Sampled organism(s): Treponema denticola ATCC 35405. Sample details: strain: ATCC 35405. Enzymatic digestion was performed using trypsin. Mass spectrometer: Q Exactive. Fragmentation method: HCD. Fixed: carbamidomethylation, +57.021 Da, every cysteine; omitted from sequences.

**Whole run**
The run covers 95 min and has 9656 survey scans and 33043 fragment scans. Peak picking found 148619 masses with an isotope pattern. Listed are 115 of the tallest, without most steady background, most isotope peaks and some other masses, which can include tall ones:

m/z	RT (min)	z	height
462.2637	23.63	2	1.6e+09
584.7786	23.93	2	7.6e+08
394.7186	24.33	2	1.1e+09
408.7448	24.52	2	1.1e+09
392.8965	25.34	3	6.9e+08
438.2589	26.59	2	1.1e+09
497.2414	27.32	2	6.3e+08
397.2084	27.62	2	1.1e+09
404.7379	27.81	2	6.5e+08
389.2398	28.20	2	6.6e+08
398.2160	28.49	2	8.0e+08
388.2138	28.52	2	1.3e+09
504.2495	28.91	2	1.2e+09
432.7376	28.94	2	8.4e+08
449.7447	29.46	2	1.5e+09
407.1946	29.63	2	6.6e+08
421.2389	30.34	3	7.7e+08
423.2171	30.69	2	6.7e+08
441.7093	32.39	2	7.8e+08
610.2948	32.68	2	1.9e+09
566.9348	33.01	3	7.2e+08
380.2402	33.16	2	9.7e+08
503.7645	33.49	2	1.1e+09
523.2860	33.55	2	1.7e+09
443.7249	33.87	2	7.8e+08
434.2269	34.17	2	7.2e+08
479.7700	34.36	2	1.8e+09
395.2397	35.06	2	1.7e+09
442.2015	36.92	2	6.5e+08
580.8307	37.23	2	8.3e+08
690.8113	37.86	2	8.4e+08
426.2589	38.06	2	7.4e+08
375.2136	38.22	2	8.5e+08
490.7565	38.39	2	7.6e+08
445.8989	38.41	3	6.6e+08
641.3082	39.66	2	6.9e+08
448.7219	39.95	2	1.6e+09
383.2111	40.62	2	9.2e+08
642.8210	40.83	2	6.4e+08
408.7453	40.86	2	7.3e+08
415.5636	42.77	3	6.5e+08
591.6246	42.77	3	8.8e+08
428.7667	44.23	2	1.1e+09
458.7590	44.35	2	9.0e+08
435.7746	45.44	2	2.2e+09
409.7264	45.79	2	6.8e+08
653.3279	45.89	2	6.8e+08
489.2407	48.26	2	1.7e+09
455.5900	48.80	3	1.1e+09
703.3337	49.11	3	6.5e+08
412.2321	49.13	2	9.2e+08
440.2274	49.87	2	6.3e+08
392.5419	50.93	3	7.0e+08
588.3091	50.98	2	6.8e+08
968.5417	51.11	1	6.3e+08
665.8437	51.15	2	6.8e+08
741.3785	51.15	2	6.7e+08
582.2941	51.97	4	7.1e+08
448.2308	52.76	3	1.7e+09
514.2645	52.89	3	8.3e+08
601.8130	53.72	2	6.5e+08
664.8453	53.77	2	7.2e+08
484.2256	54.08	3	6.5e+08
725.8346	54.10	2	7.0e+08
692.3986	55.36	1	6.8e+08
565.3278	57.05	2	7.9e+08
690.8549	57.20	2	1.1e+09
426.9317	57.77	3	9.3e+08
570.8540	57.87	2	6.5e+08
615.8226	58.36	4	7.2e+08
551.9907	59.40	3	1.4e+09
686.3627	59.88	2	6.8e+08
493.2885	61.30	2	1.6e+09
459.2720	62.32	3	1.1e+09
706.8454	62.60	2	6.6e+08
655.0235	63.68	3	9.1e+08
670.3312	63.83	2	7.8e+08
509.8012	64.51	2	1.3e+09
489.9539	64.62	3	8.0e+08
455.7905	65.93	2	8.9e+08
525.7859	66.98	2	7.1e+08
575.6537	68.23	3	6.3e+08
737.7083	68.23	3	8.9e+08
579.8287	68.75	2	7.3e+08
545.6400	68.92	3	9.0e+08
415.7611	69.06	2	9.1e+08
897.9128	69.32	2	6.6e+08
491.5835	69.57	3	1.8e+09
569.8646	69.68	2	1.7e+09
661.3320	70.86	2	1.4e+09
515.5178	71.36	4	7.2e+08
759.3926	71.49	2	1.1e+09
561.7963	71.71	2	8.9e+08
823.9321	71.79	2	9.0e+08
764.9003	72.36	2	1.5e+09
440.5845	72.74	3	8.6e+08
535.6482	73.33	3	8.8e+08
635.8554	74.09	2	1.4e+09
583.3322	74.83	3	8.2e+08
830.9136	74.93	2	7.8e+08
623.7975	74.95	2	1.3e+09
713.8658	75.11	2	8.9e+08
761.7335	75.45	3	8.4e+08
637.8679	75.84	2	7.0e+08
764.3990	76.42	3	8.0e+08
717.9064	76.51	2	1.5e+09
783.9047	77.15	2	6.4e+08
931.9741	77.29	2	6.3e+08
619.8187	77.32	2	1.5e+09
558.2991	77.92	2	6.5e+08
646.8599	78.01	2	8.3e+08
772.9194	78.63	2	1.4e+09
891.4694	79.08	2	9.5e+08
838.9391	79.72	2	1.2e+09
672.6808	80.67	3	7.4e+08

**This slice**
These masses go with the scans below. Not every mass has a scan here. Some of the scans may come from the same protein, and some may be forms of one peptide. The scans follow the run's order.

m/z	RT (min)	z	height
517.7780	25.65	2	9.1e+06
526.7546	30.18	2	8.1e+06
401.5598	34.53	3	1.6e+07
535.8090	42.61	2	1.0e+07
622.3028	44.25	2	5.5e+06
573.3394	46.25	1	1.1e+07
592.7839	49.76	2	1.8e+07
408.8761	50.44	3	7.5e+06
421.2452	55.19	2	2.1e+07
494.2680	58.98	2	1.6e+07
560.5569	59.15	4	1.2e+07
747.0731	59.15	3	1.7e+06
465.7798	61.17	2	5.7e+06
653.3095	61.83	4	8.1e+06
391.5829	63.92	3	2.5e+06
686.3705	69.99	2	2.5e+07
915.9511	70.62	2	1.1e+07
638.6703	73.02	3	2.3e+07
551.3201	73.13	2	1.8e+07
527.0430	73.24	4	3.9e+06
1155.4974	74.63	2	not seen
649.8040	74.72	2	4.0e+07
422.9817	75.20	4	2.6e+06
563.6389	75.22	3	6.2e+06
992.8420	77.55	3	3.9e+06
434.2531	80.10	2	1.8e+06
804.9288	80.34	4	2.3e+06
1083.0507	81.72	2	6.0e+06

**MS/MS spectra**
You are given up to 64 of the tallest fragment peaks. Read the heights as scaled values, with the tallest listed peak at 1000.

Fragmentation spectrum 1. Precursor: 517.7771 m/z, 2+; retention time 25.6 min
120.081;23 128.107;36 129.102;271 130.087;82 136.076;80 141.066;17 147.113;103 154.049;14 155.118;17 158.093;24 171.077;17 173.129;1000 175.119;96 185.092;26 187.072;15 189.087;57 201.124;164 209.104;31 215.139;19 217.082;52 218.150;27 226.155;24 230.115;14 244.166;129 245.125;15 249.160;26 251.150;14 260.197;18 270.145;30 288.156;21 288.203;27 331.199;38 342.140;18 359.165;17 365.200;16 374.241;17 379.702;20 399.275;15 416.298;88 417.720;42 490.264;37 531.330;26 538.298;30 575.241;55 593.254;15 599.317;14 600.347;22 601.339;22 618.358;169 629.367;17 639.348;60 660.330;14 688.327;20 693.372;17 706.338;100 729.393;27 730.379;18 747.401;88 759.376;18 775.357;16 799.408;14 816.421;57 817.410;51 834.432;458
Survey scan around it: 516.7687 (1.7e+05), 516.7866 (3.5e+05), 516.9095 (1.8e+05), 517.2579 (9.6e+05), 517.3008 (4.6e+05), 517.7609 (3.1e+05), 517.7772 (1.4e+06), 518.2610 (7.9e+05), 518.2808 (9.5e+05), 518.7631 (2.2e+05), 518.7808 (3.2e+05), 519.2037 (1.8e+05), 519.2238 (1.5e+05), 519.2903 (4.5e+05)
Explained peaks:
m/z 147.11: y1
m/z 260.20: y2
m/z 416.30: y3
m/z 531.33: y4
m/z 618.36: y5
m/z 747.40: y6
m/z 834.43: y7
m/z 417.72: y7^2+
m/z 201.12: b2
m/z 288.16: b3
m/z 775.36: b7
m/z 129.10: y1-H2O
m/z 130.09: y1-NH3
m/z 399.28: y3-NH3
m/z 600.35: y5-H2O
m/z 729.39: y6-H2O
m/z 730.38: y6-NH3
m/z 365.20: y6-H2O^2+
m/z 816.42: y7-H2O
m/z 817.41: y7-NH3
m/z 270.15: b3-H2O
m/z 173.13: a2
m/z 189.09: int(SE-CO)
m/z 217.08: int(SE)
Possible peptides:
1) SLSESDRLK, probability 99%

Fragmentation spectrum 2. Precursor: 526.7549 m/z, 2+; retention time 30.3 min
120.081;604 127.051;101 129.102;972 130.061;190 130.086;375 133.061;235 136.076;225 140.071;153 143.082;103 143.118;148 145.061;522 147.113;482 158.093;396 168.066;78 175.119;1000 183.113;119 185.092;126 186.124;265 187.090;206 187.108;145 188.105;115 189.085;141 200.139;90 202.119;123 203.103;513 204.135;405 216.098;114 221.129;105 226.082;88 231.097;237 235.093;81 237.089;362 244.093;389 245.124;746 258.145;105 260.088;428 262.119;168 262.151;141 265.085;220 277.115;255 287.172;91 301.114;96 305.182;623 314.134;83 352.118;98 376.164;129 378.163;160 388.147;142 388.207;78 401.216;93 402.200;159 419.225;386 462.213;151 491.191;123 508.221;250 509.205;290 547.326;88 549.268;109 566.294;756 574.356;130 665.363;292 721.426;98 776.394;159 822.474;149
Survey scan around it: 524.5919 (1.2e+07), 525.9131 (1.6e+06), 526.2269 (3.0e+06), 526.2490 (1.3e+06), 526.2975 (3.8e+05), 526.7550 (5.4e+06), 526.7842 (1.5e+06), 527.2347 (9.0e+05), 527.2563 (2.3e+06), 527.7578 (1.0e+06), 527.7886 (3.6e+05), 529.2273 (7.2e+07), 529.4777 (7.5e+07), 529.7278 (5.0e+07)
Explained peaks:
m/z 147.11: y1
m/z 204.14: y2
m/z 305.18: y3
m/z 419.23: y4
m/z 566.29: y5
m/z 665.36: y6
m/z 145.06: b2
m/z 260.09: b3
m/z 388.15: b4
m/z 129.10: y1-H2O
m/z 130.09: y1-NH3
m/z 186.12: y2-H2O
m/z 187.11: y2-NH3
m/z 287.17: y3-H2O
m/z 401.22: y4-H2O
m/z 402.20: y4-NH3
m/z 549.27: y5-NH3
m/z 776.39: y7-NH3
m/z 388.21: y7-H2O^2+
m/z 127.05: b2-H2O
m/z 301.11: int(GDQ)
m/z 120.08: immonium F
Possible peptides:
1) SGDQVFNTGK, probability 99%

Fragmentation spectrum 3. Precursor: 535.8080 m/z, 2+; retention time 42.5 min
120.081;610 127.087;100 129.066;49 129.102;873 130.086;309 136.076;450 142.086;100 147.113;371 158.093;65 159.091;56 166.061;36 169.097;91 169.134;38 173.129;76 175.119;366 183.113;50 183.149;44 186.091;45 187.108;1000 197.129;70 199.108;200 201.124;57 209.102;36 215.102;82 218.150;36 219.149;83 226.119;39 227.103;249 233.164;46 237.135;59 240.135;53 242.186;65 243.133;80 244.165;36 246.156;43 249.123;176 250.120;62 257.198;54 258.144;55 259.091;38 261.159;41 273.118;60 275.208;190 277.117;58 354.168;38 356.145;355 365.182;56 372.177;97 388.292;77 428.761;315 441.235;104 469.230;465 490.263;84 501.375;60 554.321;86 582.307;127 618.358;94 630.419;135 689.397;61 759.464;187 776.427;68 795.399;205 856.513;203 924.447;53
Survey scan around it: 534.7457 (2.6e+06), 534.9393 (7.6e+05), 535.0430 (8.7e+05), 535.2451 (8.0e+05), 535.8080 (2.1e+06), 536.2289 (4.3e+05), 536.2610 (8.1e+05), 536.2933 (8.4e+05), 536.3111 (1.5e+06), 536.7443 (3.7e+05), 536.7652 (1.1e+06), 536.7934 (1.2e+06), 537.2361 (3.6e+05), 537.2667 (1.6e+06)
Explained peaks:
m/z 147.11: y1
m/z 275.21: y2
m/z 388.29: y3
m/z 501.38: y4
m/z 630.42: y5
m/z 759.46: y6
m/z 856.51: y7
m/z 428.76: y7^2+
m/z 215.10: b2
m/z 129.10: y1-H2O
m/z 130.09: y1-NH3
m/z 257.20: y2-H2O
m/z 187.11: a2
m/z 354.17: int(EEL-H2O)
m/z 356.15: int(PEE)
m/z 372.18: int(EEL)
m/z 469.23: int(PEEL)
Possible peptides:
1) DVPEELIKK, probability 99%

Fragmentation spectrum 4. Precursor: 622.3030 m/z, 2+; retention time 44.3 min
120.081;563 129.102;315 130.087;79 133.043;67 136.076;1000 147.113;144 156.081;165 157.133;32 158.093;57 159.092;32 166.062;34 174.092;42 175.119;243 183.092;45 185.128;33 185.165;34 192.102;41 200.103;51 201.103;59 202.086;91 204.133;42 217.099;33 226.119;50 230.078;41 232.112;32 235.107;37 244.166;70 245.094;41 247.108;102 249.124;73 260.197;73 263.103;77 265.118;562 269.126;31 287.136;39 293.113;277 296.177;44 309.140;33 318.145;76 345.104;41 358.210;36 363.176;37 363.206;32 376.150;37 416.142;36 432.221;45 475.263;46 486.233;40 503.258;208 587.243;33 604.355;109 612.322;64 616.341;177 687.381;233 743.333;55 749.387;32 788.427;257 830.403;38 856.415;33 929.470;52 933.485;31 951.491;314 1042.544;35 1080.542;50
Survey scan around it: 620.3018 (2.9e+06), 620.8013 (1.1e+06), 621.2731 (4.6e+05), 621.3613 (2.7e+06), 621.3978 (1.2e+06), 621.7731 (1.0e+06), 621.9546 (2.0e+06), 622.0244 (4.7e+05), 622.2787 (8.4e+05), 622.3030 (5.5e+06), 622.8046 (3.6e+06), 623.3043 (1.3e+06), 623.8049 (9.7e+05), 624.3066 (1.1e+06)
Explained peaks:
m/z 175.12: y1
m/z 432.22: y3
m/z 503.26: y4
m/z 616.34: y5
m/z 687.38: y6
m/z 788.43: y7
m/z 951.49: y8
m/z 1080.54: y9
m/z 293.11: b2
m/z 158.09: y1-NH3
m/z 287.14: y2-NH3
m/z 486.23: y4-NH3
m/z 933.49: y8-H2O
m/z 265.12: a2
m/z 157.13: int(AI-CO)
m/z 185.13: int(AI)
m/z 200.10: int(AQ)
m/z 136.08: immonium Y
Possible peptides:
1) YEYTAIAQER, probability 99%

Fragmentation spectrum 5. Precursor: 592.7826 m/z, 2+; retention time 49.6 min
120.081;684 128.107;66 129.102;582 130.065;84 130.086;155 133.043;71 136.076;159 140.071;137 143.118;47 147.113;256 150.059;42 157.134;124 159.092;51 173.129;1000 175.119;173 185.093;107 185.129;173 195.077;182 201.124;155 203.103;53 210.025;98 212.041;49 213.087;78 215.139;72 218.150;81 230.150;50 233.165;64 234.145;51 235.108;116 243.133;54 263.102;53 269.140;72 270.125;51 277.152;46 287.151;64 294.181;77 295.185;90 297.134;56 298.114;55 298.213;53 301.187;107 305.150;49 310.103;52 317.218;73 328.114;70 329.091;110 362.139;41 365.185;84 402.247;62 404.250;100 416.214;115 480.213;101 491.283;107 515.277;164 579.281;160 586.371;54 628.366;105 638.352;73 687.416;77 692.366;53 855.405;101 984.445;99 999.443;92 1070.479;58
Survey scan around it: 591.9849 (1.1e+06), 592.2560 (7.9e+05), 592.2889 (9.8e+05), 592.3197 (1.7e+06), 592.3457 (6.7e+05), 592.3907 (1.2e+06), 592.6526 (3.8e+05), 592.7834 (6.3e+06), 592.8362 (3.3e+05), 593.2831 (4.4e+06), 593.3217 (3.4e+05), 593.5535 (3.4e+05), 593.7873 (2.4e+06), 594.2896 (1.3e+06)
Explained peaks:
m/z 147.11: y1
m/z 317.22: y3
m/z 404.25: y4
m/z 491.28: y5
m/z 638.35: y6
m/z 855.41: y8
m/z 984.45: y9
m/z 201.12: b2
m/z 129.10: y1-H2O
m/z 130.09: y1-NH3
m/z 173.13: a2
m/z 120.08: immonium F
m/z 133.04: immonium C(cam)
Possible peptides:
1) SIEGCFSSGIK, probability 99%

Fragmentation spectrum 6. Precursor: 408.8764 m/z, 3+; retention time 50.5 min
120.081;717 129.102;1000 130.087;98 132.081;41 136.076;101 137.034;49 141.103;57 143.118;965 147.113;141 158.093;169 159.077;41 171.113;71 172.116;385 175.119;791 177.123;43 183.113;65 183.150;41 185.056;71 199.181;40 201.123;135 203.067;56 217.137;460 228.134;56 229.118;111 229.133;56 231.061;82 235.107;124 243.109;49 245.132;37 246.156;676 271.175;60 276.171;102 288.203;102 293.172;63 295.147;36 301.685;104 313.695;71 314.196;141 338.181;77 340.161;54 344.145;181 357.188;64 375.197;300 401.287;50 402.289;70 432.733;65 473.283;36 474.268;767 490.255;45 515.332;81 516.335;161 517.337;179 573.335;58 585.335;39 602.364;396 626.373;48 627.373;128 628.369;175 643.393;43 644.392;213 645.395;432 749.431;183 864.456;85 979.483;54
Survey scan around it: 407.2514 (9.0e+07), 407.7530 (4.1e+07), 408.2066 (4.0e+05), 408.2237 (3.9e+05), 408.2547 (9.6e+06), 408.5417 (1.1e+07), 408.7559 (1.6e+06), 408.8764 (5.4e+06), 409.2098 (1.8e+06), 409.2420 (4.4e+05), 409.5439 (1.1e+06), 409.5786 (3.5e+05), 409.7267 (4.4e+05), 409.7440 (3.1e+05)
Explained peaks:
m/z 175.12: y1
m/z 246.16: y2
m/z 375.20: y3
m/z 474.27: y4
m/z 602.36: y5
m/z 301.69: y5^2+
m/z 749.43: y6
m/z 864.46: y7
m/z 432.73: y7^2+
m/z 979.48: y8
m/z 245.13: b2
m/z 158.09: y1-NH3
m/z 229.13: y2-NH3
m/z 357.19: y3-H2O
m/z 585.34: y5-NH3
m/z 293.17: y5-NH3^2+
m/z 217.14: a2
m/z 201.12: int(LD-CO)
m/z 203.07: int(DD-CO)
m/z 229.12: int(LD)
m/z 231.06: int(DD)
m/z 276.17: int(FK)
m/z 344.15: int(LDD)
m/z 120.08: immonium F
Possible peptides:
1) MLDDFKVEAR at M+1, probability 99%

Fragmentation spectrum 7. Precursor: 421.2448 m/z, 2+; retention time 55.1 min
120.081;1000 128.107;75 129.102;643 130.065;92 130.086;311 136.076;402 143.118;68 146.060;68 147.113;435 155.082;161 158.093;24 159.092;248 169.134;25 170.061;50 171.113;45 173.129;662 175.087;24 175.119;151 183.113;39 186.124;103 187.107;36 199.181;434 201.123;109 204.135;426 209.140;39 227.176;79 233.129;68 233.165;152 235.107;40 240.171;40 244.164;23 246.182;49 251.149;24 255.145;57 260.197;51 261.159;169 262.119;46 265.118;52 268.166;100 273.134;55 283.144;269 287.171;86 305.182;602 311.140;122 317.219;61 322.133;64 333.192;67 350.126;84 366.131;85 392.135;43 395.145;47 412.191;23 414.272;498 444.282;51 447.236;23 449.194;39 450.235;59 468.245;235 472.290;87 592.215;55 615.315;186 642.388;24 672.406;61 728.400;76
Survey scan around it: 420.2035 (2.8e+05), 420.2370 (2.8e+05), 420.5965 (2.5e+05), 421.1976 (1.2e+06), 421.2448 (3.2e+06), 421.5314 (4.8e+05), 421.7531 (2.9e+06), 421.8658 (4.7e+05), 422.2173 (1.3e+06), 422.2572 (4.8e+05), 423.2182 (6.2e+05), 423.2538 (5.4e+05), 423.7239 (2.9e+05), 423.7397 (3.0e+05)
Explained peaks:
m/z 147.11: y1
m/z 204.14: y2
m/z 305.18: y3
m/z 468.25: y4
m/z 615.32: y5
m/z 728.40: y6
m/z 227.18: b2
m/z 129.10: y1-H2O
m/z 130.09: y1-NH3
m/z 186.12: y2-H2O
m/z 187.11: y2-NH3
m/z 287.17: y3-H2O
m/z 450.24: y4-H2O
m/z 199.18: a2
m/z 233.17: int(LF-CO)
m/z 261.16: int(LF)
m/z 265.12: int(YT)
m/z 283.14: int(FY-CO)
m/z 311.14: int(FY)
m/z 120.08: immonium F
m/z 136.08: immonium Y
Possible peptides:
1) ILFYTGK, probability 99%

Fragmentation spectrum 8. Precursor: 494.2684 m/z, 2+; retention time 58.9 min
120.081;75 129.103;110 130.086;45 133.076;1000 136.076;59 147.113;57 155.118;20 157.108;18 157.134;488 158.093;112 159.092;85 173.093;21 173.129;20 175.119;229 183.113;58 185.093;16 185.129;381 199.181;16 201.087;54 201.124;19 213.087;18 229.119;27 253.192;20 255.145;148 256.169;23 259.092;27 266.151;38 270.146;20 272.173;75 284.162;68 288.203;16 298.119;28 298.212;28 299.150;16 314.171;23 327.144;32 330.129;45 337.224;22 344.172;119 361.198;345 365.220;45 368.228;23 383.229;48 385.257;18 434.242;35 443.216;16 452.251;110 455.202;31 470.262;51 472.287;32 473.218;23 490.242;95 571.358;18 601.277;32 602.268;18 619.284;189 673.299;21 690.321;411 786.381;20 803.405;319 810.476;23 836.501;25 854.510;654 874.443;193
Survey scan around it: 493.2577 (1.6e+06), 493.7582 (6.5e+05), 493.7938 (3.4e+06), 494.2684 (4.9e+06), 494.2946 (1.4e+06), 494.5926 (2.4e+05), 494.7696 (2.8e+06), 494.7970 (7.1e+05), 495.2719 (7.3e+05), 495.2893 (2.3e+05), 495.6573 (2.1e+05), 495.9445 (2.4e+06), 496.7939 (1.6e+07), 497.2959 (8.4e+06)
Explained peaks:
m/z 175.12: y1
m/z 361.20: y2
m/z 490.24: y3
m/z 619.28: y4
m/z 690.32: y5
m/z 803.41: y6
m/z 874.44: y7
m/z 185.13: b2
m/z 298.21: b3
m/z 157.11: y1-H2O
m/z 158.09: y1-NH3
m/z 344.17: y2-NH3
m/z 473.22: y3-NH3
m/z 601.28: y4-H2O
m/z 673.30: y5-NH3
m/z 786.38: y6-NH3
m/z 157.13: a2
m/z 173.09: int(AE-CO)
m/z 201.09: int(AE)
m/z 259.09: int(EE)
m/z 314.17: int(LAE)
m/z 330.13: int(AEE)
m/z 443.22: int(LAEE)
m/z 159.09: immonium W
Possible peptides:
1) LALAEEWR, probability 99%

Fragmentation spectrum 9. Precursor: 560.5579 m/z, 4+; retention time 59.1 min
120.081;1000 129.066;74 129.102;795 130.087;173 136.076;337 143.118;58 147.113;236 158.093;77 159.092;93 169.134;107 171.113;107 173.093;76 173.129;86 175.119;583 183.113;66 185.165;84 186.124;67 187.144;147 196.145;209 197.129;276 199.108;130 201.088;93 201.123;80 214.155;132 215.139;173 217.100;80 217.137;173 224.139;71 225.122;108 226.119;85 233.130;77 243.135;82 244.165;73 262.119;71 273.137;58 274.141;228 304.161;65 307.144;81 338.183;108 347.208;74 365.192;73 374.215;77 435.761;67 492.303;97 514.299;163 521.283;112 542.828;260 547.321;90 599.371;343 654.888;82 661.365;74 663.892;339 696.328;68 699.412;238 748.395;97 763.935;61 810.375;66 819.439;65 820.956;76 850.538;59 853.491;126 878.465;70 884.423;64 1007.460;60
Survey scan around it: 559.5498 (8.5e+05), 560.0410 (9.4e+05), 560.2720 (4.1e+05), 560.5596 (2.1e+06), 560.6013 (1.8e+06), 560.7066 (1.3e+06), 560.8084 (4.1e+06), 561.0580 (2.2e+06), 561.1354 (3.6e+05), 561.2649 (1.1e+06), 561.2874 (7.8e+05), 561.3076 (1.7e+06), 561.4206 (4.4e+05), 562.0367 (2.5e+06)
Explained peaks:
m/z 175.12: y1
m/z 304.16: y2
m/z 514.30: y4
m/z 224.14: y5^3+
m/z 435.76: y7^2+
m/z 492.30: y8^2+
m/z 542.83: y9^2+
m/z 599.37: y10^2+
m/z 663.89: y11^2+
m/z 699.41: y12^2+
m/z 763.94: y13^2+
m/z 820.96: y14^2+
m/z 878.47: y15^2+
m/z 158.09: y1-NH3
m/z 853.49: y7-NH3
m/z 654.89: y11-H2O^2+
m/z 225.12: b2-NH3
m/z 338.18: b4-H2O
m/z 696.33: b7-NH3
m/z 214.16: a2
Possible peptides:
1) QLGGKDNEAELTLTVRPLER, probability 99%

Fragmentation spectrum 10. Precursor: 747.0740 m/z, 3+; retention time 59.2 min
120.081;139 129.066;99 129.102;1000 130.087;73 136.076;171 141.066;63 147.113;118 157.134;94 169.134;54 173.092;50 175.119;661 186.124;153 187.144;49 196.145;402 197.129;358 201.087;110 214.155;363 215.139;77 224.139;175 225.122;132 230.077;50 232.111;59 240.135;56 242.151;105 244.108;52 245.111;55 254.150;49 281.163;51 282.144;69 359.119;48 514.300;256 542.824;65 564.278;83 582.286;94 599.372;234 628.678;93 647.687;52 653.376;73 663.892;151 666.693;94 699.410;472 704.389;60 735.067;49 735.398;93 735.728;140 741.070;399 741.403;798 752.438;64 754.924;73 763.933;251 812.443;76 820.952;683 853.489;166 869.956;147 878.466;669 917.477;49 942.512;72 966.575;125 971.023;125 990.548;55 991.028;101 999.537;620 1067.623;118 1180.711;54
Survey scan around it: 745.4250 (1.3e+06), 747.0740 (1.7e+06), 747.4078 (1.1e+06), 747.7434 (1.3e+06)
The same neutral mass as scan 9, at another charge and at about the same time. Recurring here: scan 9's y4, y9^2+, y10^2+, y11^2+, y12^2+, y13^2+, y14^2+ and y15^2+.
Explained peaks:
m/z 175.12: y1
m/z 514.30: y4
m/z 542.82: y9^2+
m/z 599.37: y10^2+
m/z 663.89: y11^2+
m/z 699.41: y12^2+
m/z 763.93: y13^2+
m/z 820.95: y14^2+
m/z 878.47: y15^2+
m/z 942.51: y16^2+
m/z 971.02: y17^2+
m/z 647.69: y17^3+
m/z 999.54: y18^2+
m/z 666.69: y18^3+
m/z 704.39: y19^3+
m/z 242.15: b2
m/z 653.38: y5-NH3
m/z 752.44: y6-NH3
m/z 853.49: y7-NH3
m/z 966.58: y8-NH3
m/z 1067.62: y9-NH3
m/z 1180.71: y10-NH3
m/z 754.92: y13-H2O^2+
m/z 812.44: y14-NH3^2+
m/z 869.96: y15-NH3^2+
m/z 991.03: y18-NH3^2+
m/z 224.14: b2-H2O
m/z 225.12: b2-NH3
m/z 281.16: b3-H2O
m/z 282.14: b3-NH3
m/z 582.29: b6-NH3
m/z 214.16: a2
m/z 741.07: precursor-H2O^3+
m/z 741.40: precursor-NH3^3+
m/z 173.09: int(EA-CO)
m/z 186.12: int(GK)
m/z 187.14: int(LT-CO)
m/z 197.13: int(LT-H2O)
m/z 201.09: int(EA)
m/z 215.14: int(LT)
m/z 230.08: int(DN)
m/z 359.12: int(DNE)
Possible peptides:
1) QLGGKDNEAELTLTVRPLER, probability 99%

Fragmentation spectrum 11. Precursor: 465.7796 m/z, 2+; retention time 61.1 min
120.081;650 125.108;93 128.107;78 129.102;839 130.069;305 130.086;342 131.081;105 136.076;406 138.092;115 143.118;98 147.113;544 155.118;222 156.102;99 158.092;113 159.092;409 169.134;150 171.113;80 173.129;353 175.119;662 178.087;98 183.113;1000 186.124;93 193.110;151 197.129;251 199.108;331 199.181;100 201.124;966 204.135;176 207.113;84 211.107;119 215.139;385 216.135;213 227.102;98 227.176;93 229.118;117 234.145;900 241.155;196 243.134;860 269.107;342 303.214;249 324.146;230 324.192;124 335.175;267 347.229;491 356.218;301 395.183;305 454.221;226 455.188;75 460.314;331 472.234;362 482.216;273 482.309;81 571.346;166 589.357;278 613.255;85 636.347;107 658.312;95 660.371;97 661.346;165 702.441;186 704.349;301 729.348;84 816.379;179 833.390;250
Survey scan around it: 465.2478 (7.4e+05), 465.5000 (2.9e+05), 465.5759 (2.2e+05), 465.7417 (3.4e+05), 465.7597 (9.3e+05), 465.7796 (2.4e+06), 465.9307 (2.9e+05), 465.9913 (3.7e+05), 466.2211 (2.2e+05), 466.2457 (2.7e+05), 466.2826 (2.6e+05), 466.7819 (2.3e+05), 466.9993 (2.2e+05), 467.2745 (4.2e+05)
Explained peaks:
m/z 147.11: y1
m/z 234.15: y2
m/z 347.23: y3
m/z 460.31: y4
m/z 589.36: y5
m/z 702.44: y6
m/z 229.12: b2
m/z 129.10: y1-H2O
m/z 130.09: y1-NH3
m/z 216.14: y2-H2O
m/z 571.35: y5-H2O
m/z 211.11: b2-H2O
m/z 324.19: b3-H2O
m/z 201.12: a2
m/z 356.22: int(LEI)
Possible peptides:
1) EVLEILSK, probability 99%

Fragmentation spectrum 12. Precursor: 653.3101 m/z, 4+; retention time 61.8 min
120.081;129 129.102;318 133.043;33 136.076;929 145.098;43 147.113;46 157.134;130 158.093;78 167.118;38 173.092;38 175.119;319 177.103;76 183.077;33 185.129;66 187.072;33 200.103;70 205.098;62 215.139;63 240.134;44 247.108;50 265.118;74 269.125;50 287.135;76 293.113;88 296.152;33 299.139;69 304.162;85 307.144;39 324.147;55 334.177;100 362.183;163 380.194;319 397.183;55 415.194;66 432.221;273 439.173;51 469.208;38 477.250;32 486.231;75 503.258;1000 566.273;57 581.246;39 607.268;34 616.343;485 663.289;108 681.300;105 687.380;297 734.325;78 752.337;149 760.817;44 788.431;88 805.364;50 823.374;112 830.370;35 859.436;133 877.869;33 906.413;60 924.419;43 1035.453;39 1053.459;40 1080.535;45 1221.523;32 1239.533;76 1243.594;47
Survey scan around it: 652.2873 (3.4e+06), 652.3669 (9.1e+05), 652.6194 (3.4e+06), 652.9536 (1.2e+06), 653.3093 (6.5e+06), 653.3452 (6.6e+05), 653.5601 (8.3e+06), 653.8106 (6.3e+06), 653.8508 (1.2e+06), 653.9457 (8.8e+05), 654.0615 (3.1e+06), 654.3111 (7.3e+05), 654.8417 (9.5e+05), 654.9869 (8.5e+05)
Relative to scan 4, the neutral mass is about 1366.62 Da heavier. Shared peaks include that scan's y1, y3, y4, y5, y6, y7 and y9.
Explained peaks:
m/z 175.12: y1
m/z 304.16: y2
m/z 432.22: y3
m/z 503.26: y4
m/z 616.34: y5
m/z 687.38: y6
m/z 788.43: y7
m/z 1080.54: y9
m/z 1243.59: y10
m/z 380.19: b3
m/z 566.27: b4
m/z 681.30: b5
m/z 752.34: b6
m/z 823.37: b7
m/z 924.42: b8
m/z 1053.46: b9
m/z 1239.53: b11
m/z 830.37: b14^2+
m/z 158.09: y1-NH3
m/z 287.14: y2-NH3
m/z 415.19: y3-NH3
m/z 486.23: y4-NH3
m/z 362.18: b3-H2O
m/z 663.29: b5-H2O
m/z 734.33: b6-H2O
m/z 805.36: b7-H2O
m/z 906.41: b8-H2O
m/z 1035.45: b9-H2O
m/z 1221.52: b11-H2O
m/z 215.14: a2
m/z 145.10: int(AT-CO)
m/z 157.13: int(AI-CO)
m/z 173.09: int(AT)
m/z 185.13: int(AI)
m/z 187.07: int(DA)
m/z 200.10: int(AQ)
m/z 247.11: int(YT-H2O)
m/z 265.12: int(YT)
m/z 293.11: int(YE)
m/z 296.15: int(HW-CO)
m/z 324.15: int(HW)
m/z 439.17: int(HWD)
m/z 136.08: immonium Y
Possible peptides:
1) EIHWDAATEGEKYEYTAIAQER, probability 99%

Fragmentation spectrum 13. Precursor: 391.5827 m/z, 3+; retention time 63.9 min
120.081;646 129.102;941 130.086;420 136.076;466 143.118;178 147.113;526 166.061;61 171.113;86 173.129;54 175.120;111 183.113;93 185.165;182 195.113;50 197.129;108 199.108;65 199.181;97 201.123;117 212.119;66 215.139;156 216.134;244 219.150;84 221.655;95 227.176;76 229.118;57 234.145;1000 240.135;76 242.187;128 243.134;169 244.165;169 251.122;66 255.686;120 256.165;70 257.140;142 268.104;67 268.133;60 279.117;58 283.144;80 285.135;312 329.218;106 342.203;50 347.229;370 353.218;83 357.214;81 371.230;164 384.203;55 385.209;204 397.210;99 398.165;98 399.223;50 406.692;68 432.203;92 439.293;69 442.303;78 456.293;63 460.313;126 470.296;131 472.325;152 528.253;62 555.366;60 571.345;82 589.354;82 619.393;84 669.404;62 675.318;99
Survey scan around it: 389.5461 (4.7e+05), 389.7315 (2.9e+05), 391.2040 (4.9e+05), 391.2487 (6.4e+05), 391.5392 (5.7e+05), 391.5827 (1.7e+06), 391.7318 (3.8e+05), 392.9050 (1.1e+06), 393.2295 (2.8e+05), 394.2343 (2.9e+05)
Explained peaks:
m/z 147.11: y1
m/z 234.15: y2
m/z 347.23: y3
m/z 460.31: y4
m/z 589.35: y5
m/z 242.19: b2
m/z 371.23: b3
m/z 470.30: b4
m/z 129.10: y1-H2O
m/z 130.09: y1-NH3
m/z 216.13: y2-H2O
m/z 329.22: y3-H2O
m/z 442.30: y4-H2O
m/z 221.66: y4-H2O^2+
m/z 571.35: y5-H2O
m/z 353.22: b3-H2O
m/z 342.20: int(EVL)
m/z 357.21: int(KEV)
Possible peptides:
1) LKEVLEILSK at M+1, probability 99%

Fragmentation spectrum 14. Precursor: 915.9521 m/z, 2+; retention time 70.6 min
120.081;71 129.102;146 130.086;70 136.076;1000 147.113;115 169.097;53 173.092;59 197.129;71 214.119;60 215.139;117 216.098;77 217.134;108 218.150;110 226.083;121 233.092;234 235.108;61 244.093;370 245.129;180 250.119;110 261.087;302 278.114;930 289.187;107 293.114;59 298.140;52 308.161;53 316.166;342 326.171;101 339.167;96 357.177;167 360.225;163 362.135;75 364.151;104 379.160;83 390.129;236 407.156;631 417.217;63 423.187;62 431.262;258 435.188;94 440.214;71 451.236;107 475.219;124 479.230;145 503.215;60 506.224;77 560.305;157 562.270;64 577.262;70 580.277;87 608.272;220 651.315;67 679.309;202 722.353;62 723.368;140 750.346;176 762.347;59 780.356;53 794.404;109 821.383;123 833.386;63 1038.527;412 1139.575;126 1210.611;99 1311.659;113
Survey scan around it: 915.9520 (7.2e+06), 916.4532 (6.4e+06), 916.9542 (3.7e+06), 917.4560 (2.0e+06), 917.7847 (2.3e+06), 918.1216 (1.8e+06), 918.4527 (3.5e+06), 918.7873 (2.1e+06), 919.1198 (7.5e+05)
Explained peaks:
m/z 147.11: y1
m/z 218.15: y2
m/z 289.19: y3
m/z 360.23: y4
m/z 431.26: y5
m/z 560.31: y6
m/z 723.37: y7
m/z 794.40: y8
m/z 1038.53: y10
m/z 1139.58: y11
m/z 1210.61: y12
m/z 1311.66: y13
m/z 278.11: b2
m/z 407.16: b3
m/z 129.10: y1-H2O
m/z 130.09: y1-NH3
m/z 261.09: b2-NH3
m/z 390.13: b3-NH3
m/z 503.22: b4-NH3
m/z 250.12: a2
m/z 379.16: a3
m/z 173.09: int(TA)
m/z 197.13: int(LT-H2O)
m/z 214.12: int(AAA)
m/z 215.14: int(LT)
m/z 216.10: int(NE-CO)
m/z 217.13: int(PF-CO)
m/z 226.08: int(NE-H2O)
m/z 235.11: int(AY)
m/z 244.09: int(NE)
m/z 245.13: int(PF)
m/z 293.11: int(YE)
m/z 316.17: int(PFA)
m/z 339.17: int(NEL-H2O)
m/z 357.18: int(NEL)
m/z 364.15: int(AYE)
m/z 417.22: int(ATPF)
m/z 435.19: int(AYEA)
m/z 479.23: int(PFAY)
m/z 608.27: int(PFAYE)
m/z 679.31: int(PFAYEA)
m/z 120.08: immonium F
m/z 136.08: immonium Y
Possible peptides:
1) YNELTATPFAYEAAAAK, probability 99%

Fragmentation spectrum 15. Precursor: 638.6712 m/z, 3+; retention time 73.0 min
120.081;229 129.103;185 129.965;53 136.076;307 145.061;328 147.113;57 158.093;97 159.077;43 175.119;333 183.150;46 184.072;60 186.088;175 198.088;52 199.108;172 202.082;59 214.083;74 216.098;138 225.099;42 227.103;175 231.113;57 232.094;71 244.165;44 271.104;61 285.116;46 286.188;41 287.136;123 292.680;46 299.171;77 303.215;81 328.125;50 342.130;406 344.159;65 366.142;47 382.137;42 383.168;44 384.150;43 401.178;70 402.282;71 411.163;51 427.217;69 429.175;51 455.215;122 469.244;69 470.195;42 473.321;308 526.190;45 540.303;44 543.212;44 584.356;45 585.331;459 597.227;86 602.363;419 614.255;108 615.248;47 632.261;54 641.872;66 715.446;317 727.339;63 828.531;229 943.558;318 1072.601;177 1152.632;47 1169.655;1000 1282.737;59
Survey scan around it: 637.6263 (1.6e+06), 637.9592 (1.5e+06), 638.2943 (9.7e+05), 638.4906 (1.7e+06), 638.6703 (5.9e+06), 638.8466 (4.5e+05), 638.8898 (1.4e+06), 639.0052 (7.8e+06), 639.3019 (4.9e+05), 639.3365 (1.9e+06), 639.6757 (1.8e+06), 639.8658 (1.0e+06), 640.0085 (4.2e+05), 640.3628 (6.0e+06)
Explained peaks:
m/z 175.12: y1
m/z 303.22: y2
m/z 402.28: y3
m/z 473.32: y4
m/z 602.36: y5
m/z 715.45: y6
m/z 828.53: y7
m/z 943.56: y8
m/z 1072.60: y9
m/z 1169.66: y10
m/z 585.33: y10^2+
m/z 1282.74: y11
m/z 641.87: y11^2+
m/z 145.06: b2
m/z 232.09: b3
m/z 632.26: b8
m/z 158.09: y1-NH3
m/z 286.19: y2-NH3
m/z 584.36: y5-H2O
m/z 292.68: y5-H2O^2+
m/z 1152.63: y10-NH3
m/z 214.08: b3-H2O
m/z 271.10: b4-H2O
m/z 328.13: b5-H2O
m/z 429.18: b6-H2O
m/z 543.21: b7-H2O
m/z 614.26: b8-H2O
m/z 727.34: b9-H2O
m/z 159.08: int(GT)
m/z 184.07: int(GSG-H2O)
m/z 186.09: int(NA)
m/z 198.09: int(TN-H2O)
m/z 199.11: int(PE-CO)
m/z 202.08: int(GSG)
m/z 216.10: int(TN)
m/z 227.10: int(PE)
m/z 287.14: int(TNA)
m/z 299.17: int(NAL)
m/z 342.13: int(PED)
m/z 344.16: int(GTNA)
m/z 455.22: int(LPED)
Possible peptides:
1) SGSGGTNALPEDLLEAVKR, probability 99%

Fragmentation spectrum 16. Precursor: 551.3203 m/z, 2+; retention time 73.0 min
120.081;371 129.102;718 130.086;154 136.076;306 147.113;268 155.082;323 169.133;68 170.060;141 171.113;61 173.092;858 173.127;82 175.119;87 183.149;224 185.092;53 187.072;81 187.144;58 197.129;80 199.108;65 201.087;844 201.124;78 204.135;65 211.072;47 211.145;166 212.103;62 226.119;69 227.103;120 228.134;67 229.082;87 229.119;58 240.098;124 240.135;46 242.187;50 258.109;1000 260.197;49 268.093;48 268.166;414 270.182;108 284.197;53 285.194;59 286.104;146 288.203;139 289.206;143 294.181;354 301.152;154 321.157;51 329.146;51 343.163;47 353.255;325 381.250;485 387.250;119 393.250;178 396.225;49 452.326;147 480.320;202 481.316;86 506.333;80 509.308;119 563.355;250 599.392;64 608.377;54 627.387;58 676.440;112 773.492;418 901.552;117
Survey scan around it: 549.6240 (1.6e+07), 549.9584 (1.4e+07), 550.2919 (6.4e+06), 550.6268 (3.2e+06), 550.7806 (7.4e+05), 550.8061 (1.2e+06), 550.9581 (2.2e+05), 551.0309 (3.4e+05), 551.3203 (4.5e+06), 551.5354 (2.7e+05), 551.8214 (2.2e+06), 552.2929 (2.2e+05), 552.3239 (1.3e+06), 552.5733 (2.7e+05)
Explained peaks:
m/z 147.11: y1
m/z 294.18: y2
m/z 393.25: y3
m/z 506.33: y4
m/z 563.36: y5
m/z 676.44: y6
m/z 773.49: y7
m/z 387.25: y7^2+
m/z 901.55: y9
m/z 201.09: b2
m/z 258.11: b3
m/z 329.15: b4
m/z 129.10: y1-H2O
m/z 130.09: y1-NH3
m/z 240.10: b3-H2O
m/z 173.09: a2
m/z 301.15: a4
m/z 171.11: int(LG)
m/z 183.15: int(PL-CO)
m/z 187.07: int(EG)
m/z 211.15: int(PL)
m/z 226.12: int(GAP)
m/z 268.17: int(PLG)
m/z 270.18: int(GLV)
m/z 284.20: int(LGL)
m/z 381.25: int(PLGL)
m/z 480.32: int(PLGLV)
m/z 627.39: int(PLGLVF)
m/z 120.08: immonium F
Possible peptides:
1) AEGAPLGLVFK, probability 99%

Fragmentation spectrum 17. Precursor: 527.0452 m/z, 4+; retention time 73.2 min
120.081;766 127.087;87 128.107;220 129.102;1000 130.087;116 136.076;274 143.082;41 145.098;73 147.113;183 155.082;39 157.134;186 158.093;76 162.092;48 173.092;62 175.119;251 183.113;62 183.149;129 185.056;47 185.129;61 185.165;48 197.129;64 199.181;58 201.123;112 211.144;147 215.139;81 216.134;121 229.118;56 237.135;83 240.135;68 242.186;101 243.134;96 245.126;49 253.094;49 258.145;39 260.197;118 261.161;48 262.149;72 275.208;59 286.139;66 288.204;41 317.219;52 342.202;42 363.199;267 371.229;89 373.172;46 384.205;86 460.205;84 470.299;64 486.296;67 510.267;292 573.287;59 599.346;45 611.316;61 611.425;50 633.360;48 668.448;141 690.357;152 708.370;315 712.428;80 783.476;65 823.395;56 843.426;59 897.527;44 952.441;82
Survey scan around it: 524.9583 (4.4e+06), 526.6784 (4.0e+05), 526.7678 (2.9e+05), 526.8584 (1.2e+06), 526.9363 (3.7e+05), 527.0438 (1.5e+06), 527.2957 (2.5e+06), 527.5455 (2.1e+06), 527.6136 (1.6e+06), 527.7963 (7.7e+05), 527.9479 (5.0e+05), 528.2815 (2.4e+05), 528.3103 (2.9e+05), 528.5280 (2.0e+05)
Explained peaks:
m/z 175.12: y1
m/z 262.15: y2
m/z 363.20: y3
m/z 510.27: y4
m/z 611.32: y5
m/z 708.37: y6
m/z 823.40: y7
m/z 952.44: y8
m/z 242.19: b2
m/z 371.23: b3
m/z 470.30: b4
m/z 712.43: b6
m/z 158.09: y1-NH3
m/z 245.13: y2-NH3
m/z 690.36: y6-H2O
m/z 342.20: int(EVL)
m/z 373.17: int(KED)
m/z 460.21: int(SKED)
m/z 120.08: immonium F
Possible peptides:
1) LKEVLEILSKEDPTFTSR, probability 99%

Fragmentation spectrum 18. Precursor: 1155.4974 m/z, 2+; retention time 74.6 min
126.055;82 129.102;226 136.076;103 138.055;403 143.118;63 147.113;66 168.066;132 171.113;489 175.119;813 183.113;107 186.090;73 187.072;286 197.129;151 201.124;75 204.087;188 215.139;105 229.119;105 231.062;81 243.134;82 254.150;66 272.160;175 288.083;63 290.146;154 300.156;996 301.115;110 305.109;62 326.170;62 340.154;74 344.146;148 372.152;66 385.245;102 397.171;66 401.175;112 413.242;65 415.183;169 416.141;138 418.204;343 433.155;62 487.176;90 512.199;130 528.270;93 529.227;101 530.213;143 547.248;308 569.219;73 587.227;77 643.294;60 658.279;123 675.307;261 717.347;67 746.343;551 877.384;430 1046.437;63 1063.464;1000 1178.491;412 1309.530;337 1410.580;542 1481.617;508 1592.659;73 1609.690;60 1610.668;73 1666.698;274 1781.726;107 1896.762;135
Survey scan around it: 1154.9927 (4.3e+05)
Explained peaks:
m/z 175.12: y1
m/z 290.15: y2
m/z 418.20: y3
m/z 547.25: y4
m/z 675.31: y5
m/z 746.34: y6
m/z 877.38: y7
m/z 1063.46: y8
m/z 1178.49: y9
m/z 1309.53: y10
m/z 1410.58: y11
m/z 1481.62: y12
m/z 1609.69: y13
m/z 1666.70: y14
m/z 1781.73: y15
m/z 1896.76: y16
m/z 171.11: b2
m/z 300.16: b3
m/z 413.24: b4
m/z 528.27: b5
m/z 643.29: b6
m/z 401.18: y3-NH3
m/z 658.28: y5-NH3
m/z 1046.44: y8-NH3
m/z 1592.66: y13-NH3
m/z 143.12: a2
m/z 272.16: a3
m/z 385.25: a4
m/z 187.07: int(GE)
m/z 201.12: int(ID-CO)
m/z 215.14: int(EI-CO)
m/z 229.12: int(ID)
m/z 231.06: int(DD)
m/z 243.13: int(EI)
m/z 288.08: int(DDG)
m/z 301.12: int(DGQ)
m/z 344.15: int(IDD)
m/z 372.15: int(DGQA)
m/z 415.18: int(GEID)
m/z 416.14: int(DDGQ)
m/z 433.16: int(MDW)
Possible peptides:
1) IGEIDDGQATMDWMAQEQDR at M+1, probability 99%

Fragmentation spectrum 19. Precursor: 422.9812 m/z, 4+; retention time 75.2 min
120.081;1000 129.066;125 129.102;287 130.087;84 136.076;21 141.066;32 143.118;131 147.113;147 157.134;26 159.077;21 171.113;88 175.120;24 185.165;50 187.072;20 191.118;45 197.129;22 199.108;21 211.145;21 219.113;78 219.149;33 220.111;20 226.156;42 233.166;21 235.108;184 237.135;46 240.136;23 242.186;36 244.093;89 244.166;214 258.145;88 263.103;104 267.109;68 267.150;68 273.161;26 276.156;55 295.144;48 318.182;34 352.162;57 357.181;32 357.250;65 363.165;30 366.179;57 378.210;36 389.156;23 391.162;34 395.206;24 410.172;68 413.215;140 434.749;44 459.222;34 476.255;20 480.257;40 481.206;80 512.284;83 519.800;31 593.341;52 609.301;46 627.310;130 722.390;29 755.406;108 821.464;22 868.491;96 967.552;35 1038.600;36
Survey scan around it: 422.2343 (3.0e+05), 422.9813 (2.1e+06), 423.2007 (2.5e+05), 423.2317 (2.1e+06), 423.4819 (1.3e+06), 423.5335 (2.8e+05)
Explained peaks:
m/z 147.11: y1
m/z 276.16: y2
m/z 413.22: y3
m/z 512.28: y4
m/z 627.31: y5
m/z 755.41: y6
m/z 378.21: y6^2+
m/z 868.49: y7
m/z 434.75: y7^2+
m/z 967.55: y8
m/z 1038.60: y9
m/z 519.80: y9^2+
m/z 593.34: y10^2+
m/z 171.11: b2
m/z 357.18: b4
m/z 129.10: y1-H2O
m/z 130.09: y1-NH3
m/z 258.15: y2-H2O
m/z 395.21: y3-H2O
m/z 609.30: y5-H2O
m/z 143.12: a2
m/z 129.07: int(GA)
m/z 159.08: int(AD-CO)
m/z 187.07: int(AD)
m/z 191.12: int(FA-CO)
m/z 219.11: int(FA)
m/z 235.11: int(DF-CO)
m/z 237.14: int(VH)
m/z 242.19: int(LK)
m/z 244.09: int(GAD)
m/z 263.10: int(DF)
m/z 267.11: int(HE)
m/z 267.15: int(FF-CO)
m/z 295.14: int(FF)
m/z 318.18: int(FAV)
m/z 352.16: int(DVH)
m/z 366.18: int(FFA)
m/z 391.16: int(GADF)
m/z 410.17: int(DFF)
m/z 480.26: int(KDVH)
m/z 481.21: int(ADFF)
m/z 120.08: immonium F
Possible peptides:
1) IGADFFAVLKDVHEK, probability 99%

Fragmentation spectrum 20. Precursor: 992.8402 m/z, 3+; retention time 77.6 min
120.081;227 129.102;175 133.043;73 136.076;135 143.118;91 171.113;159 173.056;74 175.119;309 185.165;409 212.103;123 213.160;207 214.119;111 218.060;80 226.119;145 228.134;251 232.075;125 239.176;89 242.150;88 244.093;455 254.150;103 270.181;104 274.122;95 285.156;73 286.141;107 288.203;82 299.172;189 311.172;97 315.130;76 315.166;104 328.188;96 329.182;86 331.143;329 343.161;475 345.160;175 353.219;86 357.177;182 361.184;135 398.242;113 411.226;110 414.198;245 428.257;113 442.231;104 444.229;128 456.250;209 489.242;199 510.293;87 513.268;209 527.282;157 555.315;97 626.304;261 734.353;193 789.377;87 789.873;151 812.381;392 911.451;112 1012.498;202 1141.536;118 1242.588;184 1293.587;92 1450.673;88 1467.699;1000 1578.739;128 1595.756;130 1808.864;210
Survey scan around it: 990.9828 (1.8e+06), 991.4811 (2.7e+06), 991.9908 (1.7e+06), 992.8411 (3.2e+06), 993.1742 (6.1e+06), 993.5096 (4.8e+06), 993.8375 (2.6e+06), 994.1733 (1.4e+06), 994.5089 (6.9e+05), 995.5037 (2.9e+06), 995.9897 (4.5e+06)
Explained peaks:
m/z 175.12: y1
m/z 361.18: y3
m/z 489.24: y4
m/z 626.30: y5
m/z 812.38: y6
m/z 911.45: y7
m/z 1012.50: y8
m/z 1141.54: y9
m/z 1242.59: y10
m/z 1467.70: y12
m/z 734.35: y12^2+
m/z 1595.76: y13
m/z 1808.86: y16
m/z 213.16: b2
m/z 328.19: b3
m/z 456.25: b5
m/z 555.32: b6
m/z 1450.67: y12-NH3
m/z 1578.74: y13-NH3
m/z 789.38: y13-H2O^2+
m/z 789.87: y13-NH3^2+
m/z 185.17: a2
m/z 143.12: int(AV-CO)
m/z 171.11: int(AV)
m/z 173.06: int(DG)
m/z 214.12: int(VGG)
m/z 226.12: int(QP)
m/z 228.13: int(VQ)
m/z 232.08: int(CA)
m/z 242.15: int(AVA)
m/z 244.09: int(DGA)
m/z 270.18: int(VAV)
m/z 274.12: int(LC)
m/z 285.16: int(GVQ)
m/z 286.14: int(LDG)
m/z 299.17: int(GAVA)
m/z 315.13: int(QAD)
m/z 331.14: int(CAV)
m/z 343.16: int(DGAV)
m/z 345.16: int(LCA)
m/z 357.18: int(LDGA)
m/z 444.23: int(AVLC)
m/z 133.04: immonium C(cam)
Possible peptides:
1) VLDGAVAVLCAVGGVQPQTETVWHQADR, probability 99%

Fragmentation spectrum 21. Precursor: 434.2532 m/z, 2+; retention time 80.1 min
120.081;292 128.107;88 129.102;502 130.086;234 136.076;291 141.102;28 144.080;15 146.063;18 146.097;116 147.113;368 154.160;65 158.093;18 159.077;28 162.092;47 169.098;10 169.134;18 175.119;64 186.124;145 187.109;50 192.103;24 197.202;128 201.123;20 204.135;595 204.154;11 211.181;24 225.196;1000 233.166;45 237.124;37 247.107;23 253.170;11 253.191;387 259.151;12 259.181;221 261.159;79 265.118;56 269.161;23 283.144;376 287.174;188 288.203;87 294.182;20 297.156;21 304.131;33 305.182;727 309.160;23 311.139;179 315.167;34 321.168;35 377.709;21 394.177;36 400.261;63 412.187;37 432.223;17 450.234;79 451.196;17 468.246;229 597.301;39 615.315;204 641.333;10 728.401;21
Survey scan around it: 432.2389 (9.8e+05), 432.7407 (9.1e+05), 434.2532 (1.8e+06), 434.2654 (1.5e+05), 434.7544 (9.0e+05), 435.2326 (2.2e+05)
Against scan 7, the neutral mass is about 26.02 Da heavier. The peaks in common include that scan's y1, y2, y3, y4, y5 and y6. Shifted by that mass: scan 7's b2 to 253.19.
Explained peaks:
m/z 147.11: y1
m/z 204.14: y2
m/z 305.18: y3
m/z 468.25: y4
m/z 615.32: y5
m/z 728.40: y6
m/z 253.19: b2
m/z 400.26: b3
m/z 129.10: y1-H2O
m/z 130.09: y1-NH3
m/z 186.12: y2-H2O
m/z 187.11: y2-NH3
m/z 287.17: y3-H2O
m/z 450.23: y4-H2O
m/z 597.30: y5-H2O
m/z 225.20: a2
m/z 159.08: int(TG)
m/z 233.17: int(LF-CO)
m/z 237.12: int(YT-CO)
m/z 247.11: int(YT-H2O)
m/z 261.16: int(LF)
m/z 265.12: int(YT)
m/z 283.14: int(FY-CO)
m/z 311.14: int(FY)
m/z 394.18: int(FYT-H2O)
m/z 412.19: int(FYT)
m/z 120.08: immonium F
m/z 136.08: immonium Y
Possible peptides:
1) (+26)-ILFYTGK, probability 90%

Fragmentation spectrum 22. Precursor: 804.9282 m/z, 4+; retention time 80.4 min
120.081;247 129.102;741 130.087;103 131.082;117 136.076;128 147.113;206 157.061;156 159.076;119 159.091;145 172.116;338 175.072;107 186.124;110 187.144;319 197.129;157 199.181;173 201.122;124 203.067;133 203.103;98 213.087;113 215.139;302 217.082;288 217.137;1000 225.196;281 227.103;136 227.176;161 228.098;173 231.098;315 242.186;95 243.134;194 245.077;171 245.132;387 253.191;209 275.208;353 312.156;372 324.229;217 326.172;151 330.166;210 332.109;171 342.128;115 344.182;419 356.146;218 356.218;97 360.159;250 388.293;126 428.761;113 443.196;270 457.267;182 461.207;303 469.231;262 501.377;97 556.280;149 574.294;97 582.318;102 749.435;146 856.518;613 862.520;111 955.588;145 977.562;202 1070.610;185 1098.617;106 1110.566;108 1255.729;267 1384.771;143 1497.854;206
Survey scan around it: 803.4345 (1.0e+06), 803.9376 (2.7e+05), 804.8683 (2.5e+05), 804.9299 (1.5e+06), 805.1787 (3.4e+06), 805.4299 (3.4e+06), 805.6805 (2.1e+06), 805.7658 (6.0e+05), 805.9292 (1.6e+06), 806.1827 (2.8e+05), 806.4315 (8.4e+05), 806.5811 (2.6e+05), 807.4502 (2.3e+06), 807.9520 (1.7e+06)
Relative to scan 3, the neutral mass is about 2146.08 Da heavier. The peaks in common include that scan's y1, y2, y3, y4, y7 and y7^2+.
Explained peaks:
m/z 147.11: y1
m/z 275.21: y2
m/z 388.29: y3
m/z 501.38: y4
m/z 856.52: y7
m/z 428.76: y7^2+
m/z 955.59: y8
m/z 1070.61: y9
m/z 1255.73: y11
m/z 1384.77: y12
m/z 1497.85: y13
m/z 749.44: y13^2+
m/z 862.52: y15^2+
m/z 977.56: y17^2+
m/z 1098.62: y19^2+
m/z 245.13: b2
m/z 360.16: b3
m/z 461.21: b4
m/z 574.29: b5
m/z 129.10: y1-H2O
m/z 130.09: y1-NH3
m/z 443.20: b4-H2O
m/z 556.28: b5-H2O
m/z 217.14: a2
m/z 131.08: int(SA-CO)
m/z 157.06: int(SS-H2O)
m/z 159.08: int(SA)
m/z 175.07: int(SS)
m/z 186.12: int(GK)
m/z 187.14: int(TI-CO)
m/z 197.13: int(VP)
m/z 199.18: int(LI-CO)
m/z 201.12: int(IS)
m/z 203.07: int(SD)
m/z 203.10: int(TE-CO)
m/z 213.09: int(TE-H2O)
m/z 215.14: int(TI)
m/z 217.08: int(DT)
m/z 227.10: int(PE)
m/z 227.18: int(LI)
m/z 231.10: int(TE)
m/z 242.19: int(IK)
m/z 243.13: int(EI)
m/z 245.08: int(DE)
m/z 312.16: int(DVP)
m/z 326.17: int(VPE)
m/z 330.17: int(LDT)
m/z 332.11: int(SDE)
m/z 344.18: int(EIT)
m/z 356.15: int(PEE)
m/z 356.22: int(ELI)
m/z 457.27: int(ITEL)
m/z 469.23: int(PEEL)
m/z 582.32: int(PEELI)
Possible peptides:
1) MLDTISSASDEITELILEGKDVPEELIKK, probability 99%

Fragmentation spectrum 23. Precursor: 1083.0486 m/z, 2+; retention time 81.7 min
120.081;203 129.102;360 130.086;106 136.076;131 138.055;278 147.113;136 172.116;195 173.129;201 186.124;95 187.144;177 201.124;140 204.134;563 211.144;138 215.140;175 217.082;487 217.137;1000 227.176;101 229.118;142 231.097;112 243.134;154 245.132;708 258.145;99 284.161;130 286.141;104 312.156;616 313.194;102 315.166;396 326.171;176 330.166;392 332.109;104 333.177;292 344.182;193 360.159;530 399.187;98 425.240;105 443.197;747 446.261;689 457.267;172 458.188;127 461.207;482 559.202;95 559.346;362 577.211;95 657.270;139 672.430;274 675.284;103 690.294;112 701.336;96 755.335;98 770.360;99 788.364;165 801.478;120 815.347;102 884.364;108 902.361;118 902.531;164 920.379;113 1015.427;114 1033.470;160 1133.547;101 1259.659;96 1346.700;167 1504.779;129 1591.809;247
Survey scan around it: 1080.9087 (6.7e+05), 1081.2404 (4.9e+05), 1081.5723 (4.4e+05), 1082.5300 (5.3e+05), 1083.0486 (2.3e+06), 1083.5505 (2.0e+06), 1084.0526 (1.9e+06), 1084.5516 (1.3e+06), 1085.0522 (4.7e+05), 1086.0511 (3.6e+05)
Relative to scan 22, this peptide measures about 1051.60 Da lighter. The peaks in common include that scan's b2, b3, b4 and y1. Moved by the same mass: that scan's y11 to 204.13 (y2 here), y12 to 333.18 (y3 here), y13 to 446.26 (y4 here).
Explained peaks:
m/z 147.11: y1
m/z 204.13: y2
m/z 333.18: y3
m/z 446.26: y4
m/z 559.35: y5
m/z 672.43: y6
m/z 801.48: y7
m/z 1346.70: y12
m/z 1504.78: y14
m/z 1591.81: y15
m/z 245.13: b2
m/z 360.16: b3
m/z 461.21: b4
m/z 129.10: y1-H2O
m/z 130.09: y1-NH3
m/z 186.12: y2-H2O
m/z 315.17: y3-H2O
m/z 443.20: b4-H2O
m/z 217.14: a2
m/z 173.13: int(IS-CO)
m/z 187.14: int(TI-CO)
m/z 201.12: int(IS)
m/z 215.14: int(TI)
m/z 217.08: int(DT)
m/z 227.18: int(LI)
m/z 229.12: int(LD)
m/z 231.10: int(TE)
m/z 243.13: int(EI)
m/z 312.16: int(LDT-H2O)
m/z 326.17: int(EIT-H2O)
m/z 330.17: int(LDT)
m/z 332.11: int(SDE)
m/z 344.18: int(EIT)
m/z 457.27: int(ITEL)
Possible peptides:
1) MLDTISSASDEITELILEGK, probability 99%

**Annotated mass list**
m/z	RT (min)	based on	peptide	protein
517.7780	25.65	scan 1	SLSESDRLK	fusA1
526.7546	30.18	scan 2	SGDQVFNTGK	fusA1
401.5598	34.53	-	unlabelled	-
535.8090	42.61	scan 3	DVPEELIKK	fusA1
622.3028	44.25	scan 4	YEYTAIAQER	fusA1
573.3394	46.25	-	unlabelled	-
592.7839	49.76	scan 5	SIEGCFSSGIK	fusA1
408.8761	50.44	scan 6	MLDDFKVEAR at M+1	fusA1
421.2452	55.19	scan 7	ILFYTGK	fusA1
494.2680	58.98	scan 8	LALAEEWR	fusA1
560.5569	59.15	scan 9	QLGGKDNEAELTLTVRPLER	fusA1
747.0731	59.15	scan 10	QLGGKDNEAELTLTVRPLER	fusA1
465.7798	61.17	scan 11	EVLEILSK	fusA1
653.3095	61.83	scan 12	EIHWDAATEGEKYEYTAIAQER	fusA1
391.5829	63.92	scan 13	LKEVLEILSK at M+1	fusA1
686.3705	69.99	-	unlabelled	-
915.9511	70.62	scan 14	YNELTATPFAYEAAAAK	fusA1
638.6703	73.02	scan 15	SGSGGTNALPEDLLEAVKR	fusA1
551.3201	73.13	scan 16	AEGAPLGLVFK	fusA1
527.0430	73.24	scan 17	LKEVLEILSKEDPTFTSR	fusA1
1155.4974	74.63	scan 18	IGEIDDGQATMDWMAQEQDR at M+1	fusA1
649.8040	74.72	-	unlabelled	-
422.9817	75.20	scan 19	IGADFFAVLKDVHEK	fusA1
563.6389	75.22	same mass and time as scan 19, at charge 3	IGADFFAVLKDVHEK	fusA1
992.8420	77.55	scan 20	VLDGAVAVLCAVGGVQPQTETVWHQADR	fusA1
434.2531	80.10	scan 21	(+26)-ILFYTGK	fusA1
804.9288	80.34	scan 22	MLDTISSASDEITELILEGKDVPEELIKK	fusA1
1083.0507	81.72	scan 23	MLDTISSASDEITELILEGK	fusA1

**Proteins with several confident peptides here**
- Scans 1, 2, 3, 4, 5, 6, 7, 8, 9, 10, 11, 12, 13, 14, 15, 16, 17, 18, 19, 20, 21, 22 and 23: 21 peptides of Elongation factor G 1 (fusA1, Q73R08). These scans cover residues 25-31, 35-54, 93-120, 135-149, 178-207, 210-238, 300-310, 332-341, 411-435, 460-469, 494-513, 529-558 and 575-591 of its 683 residues.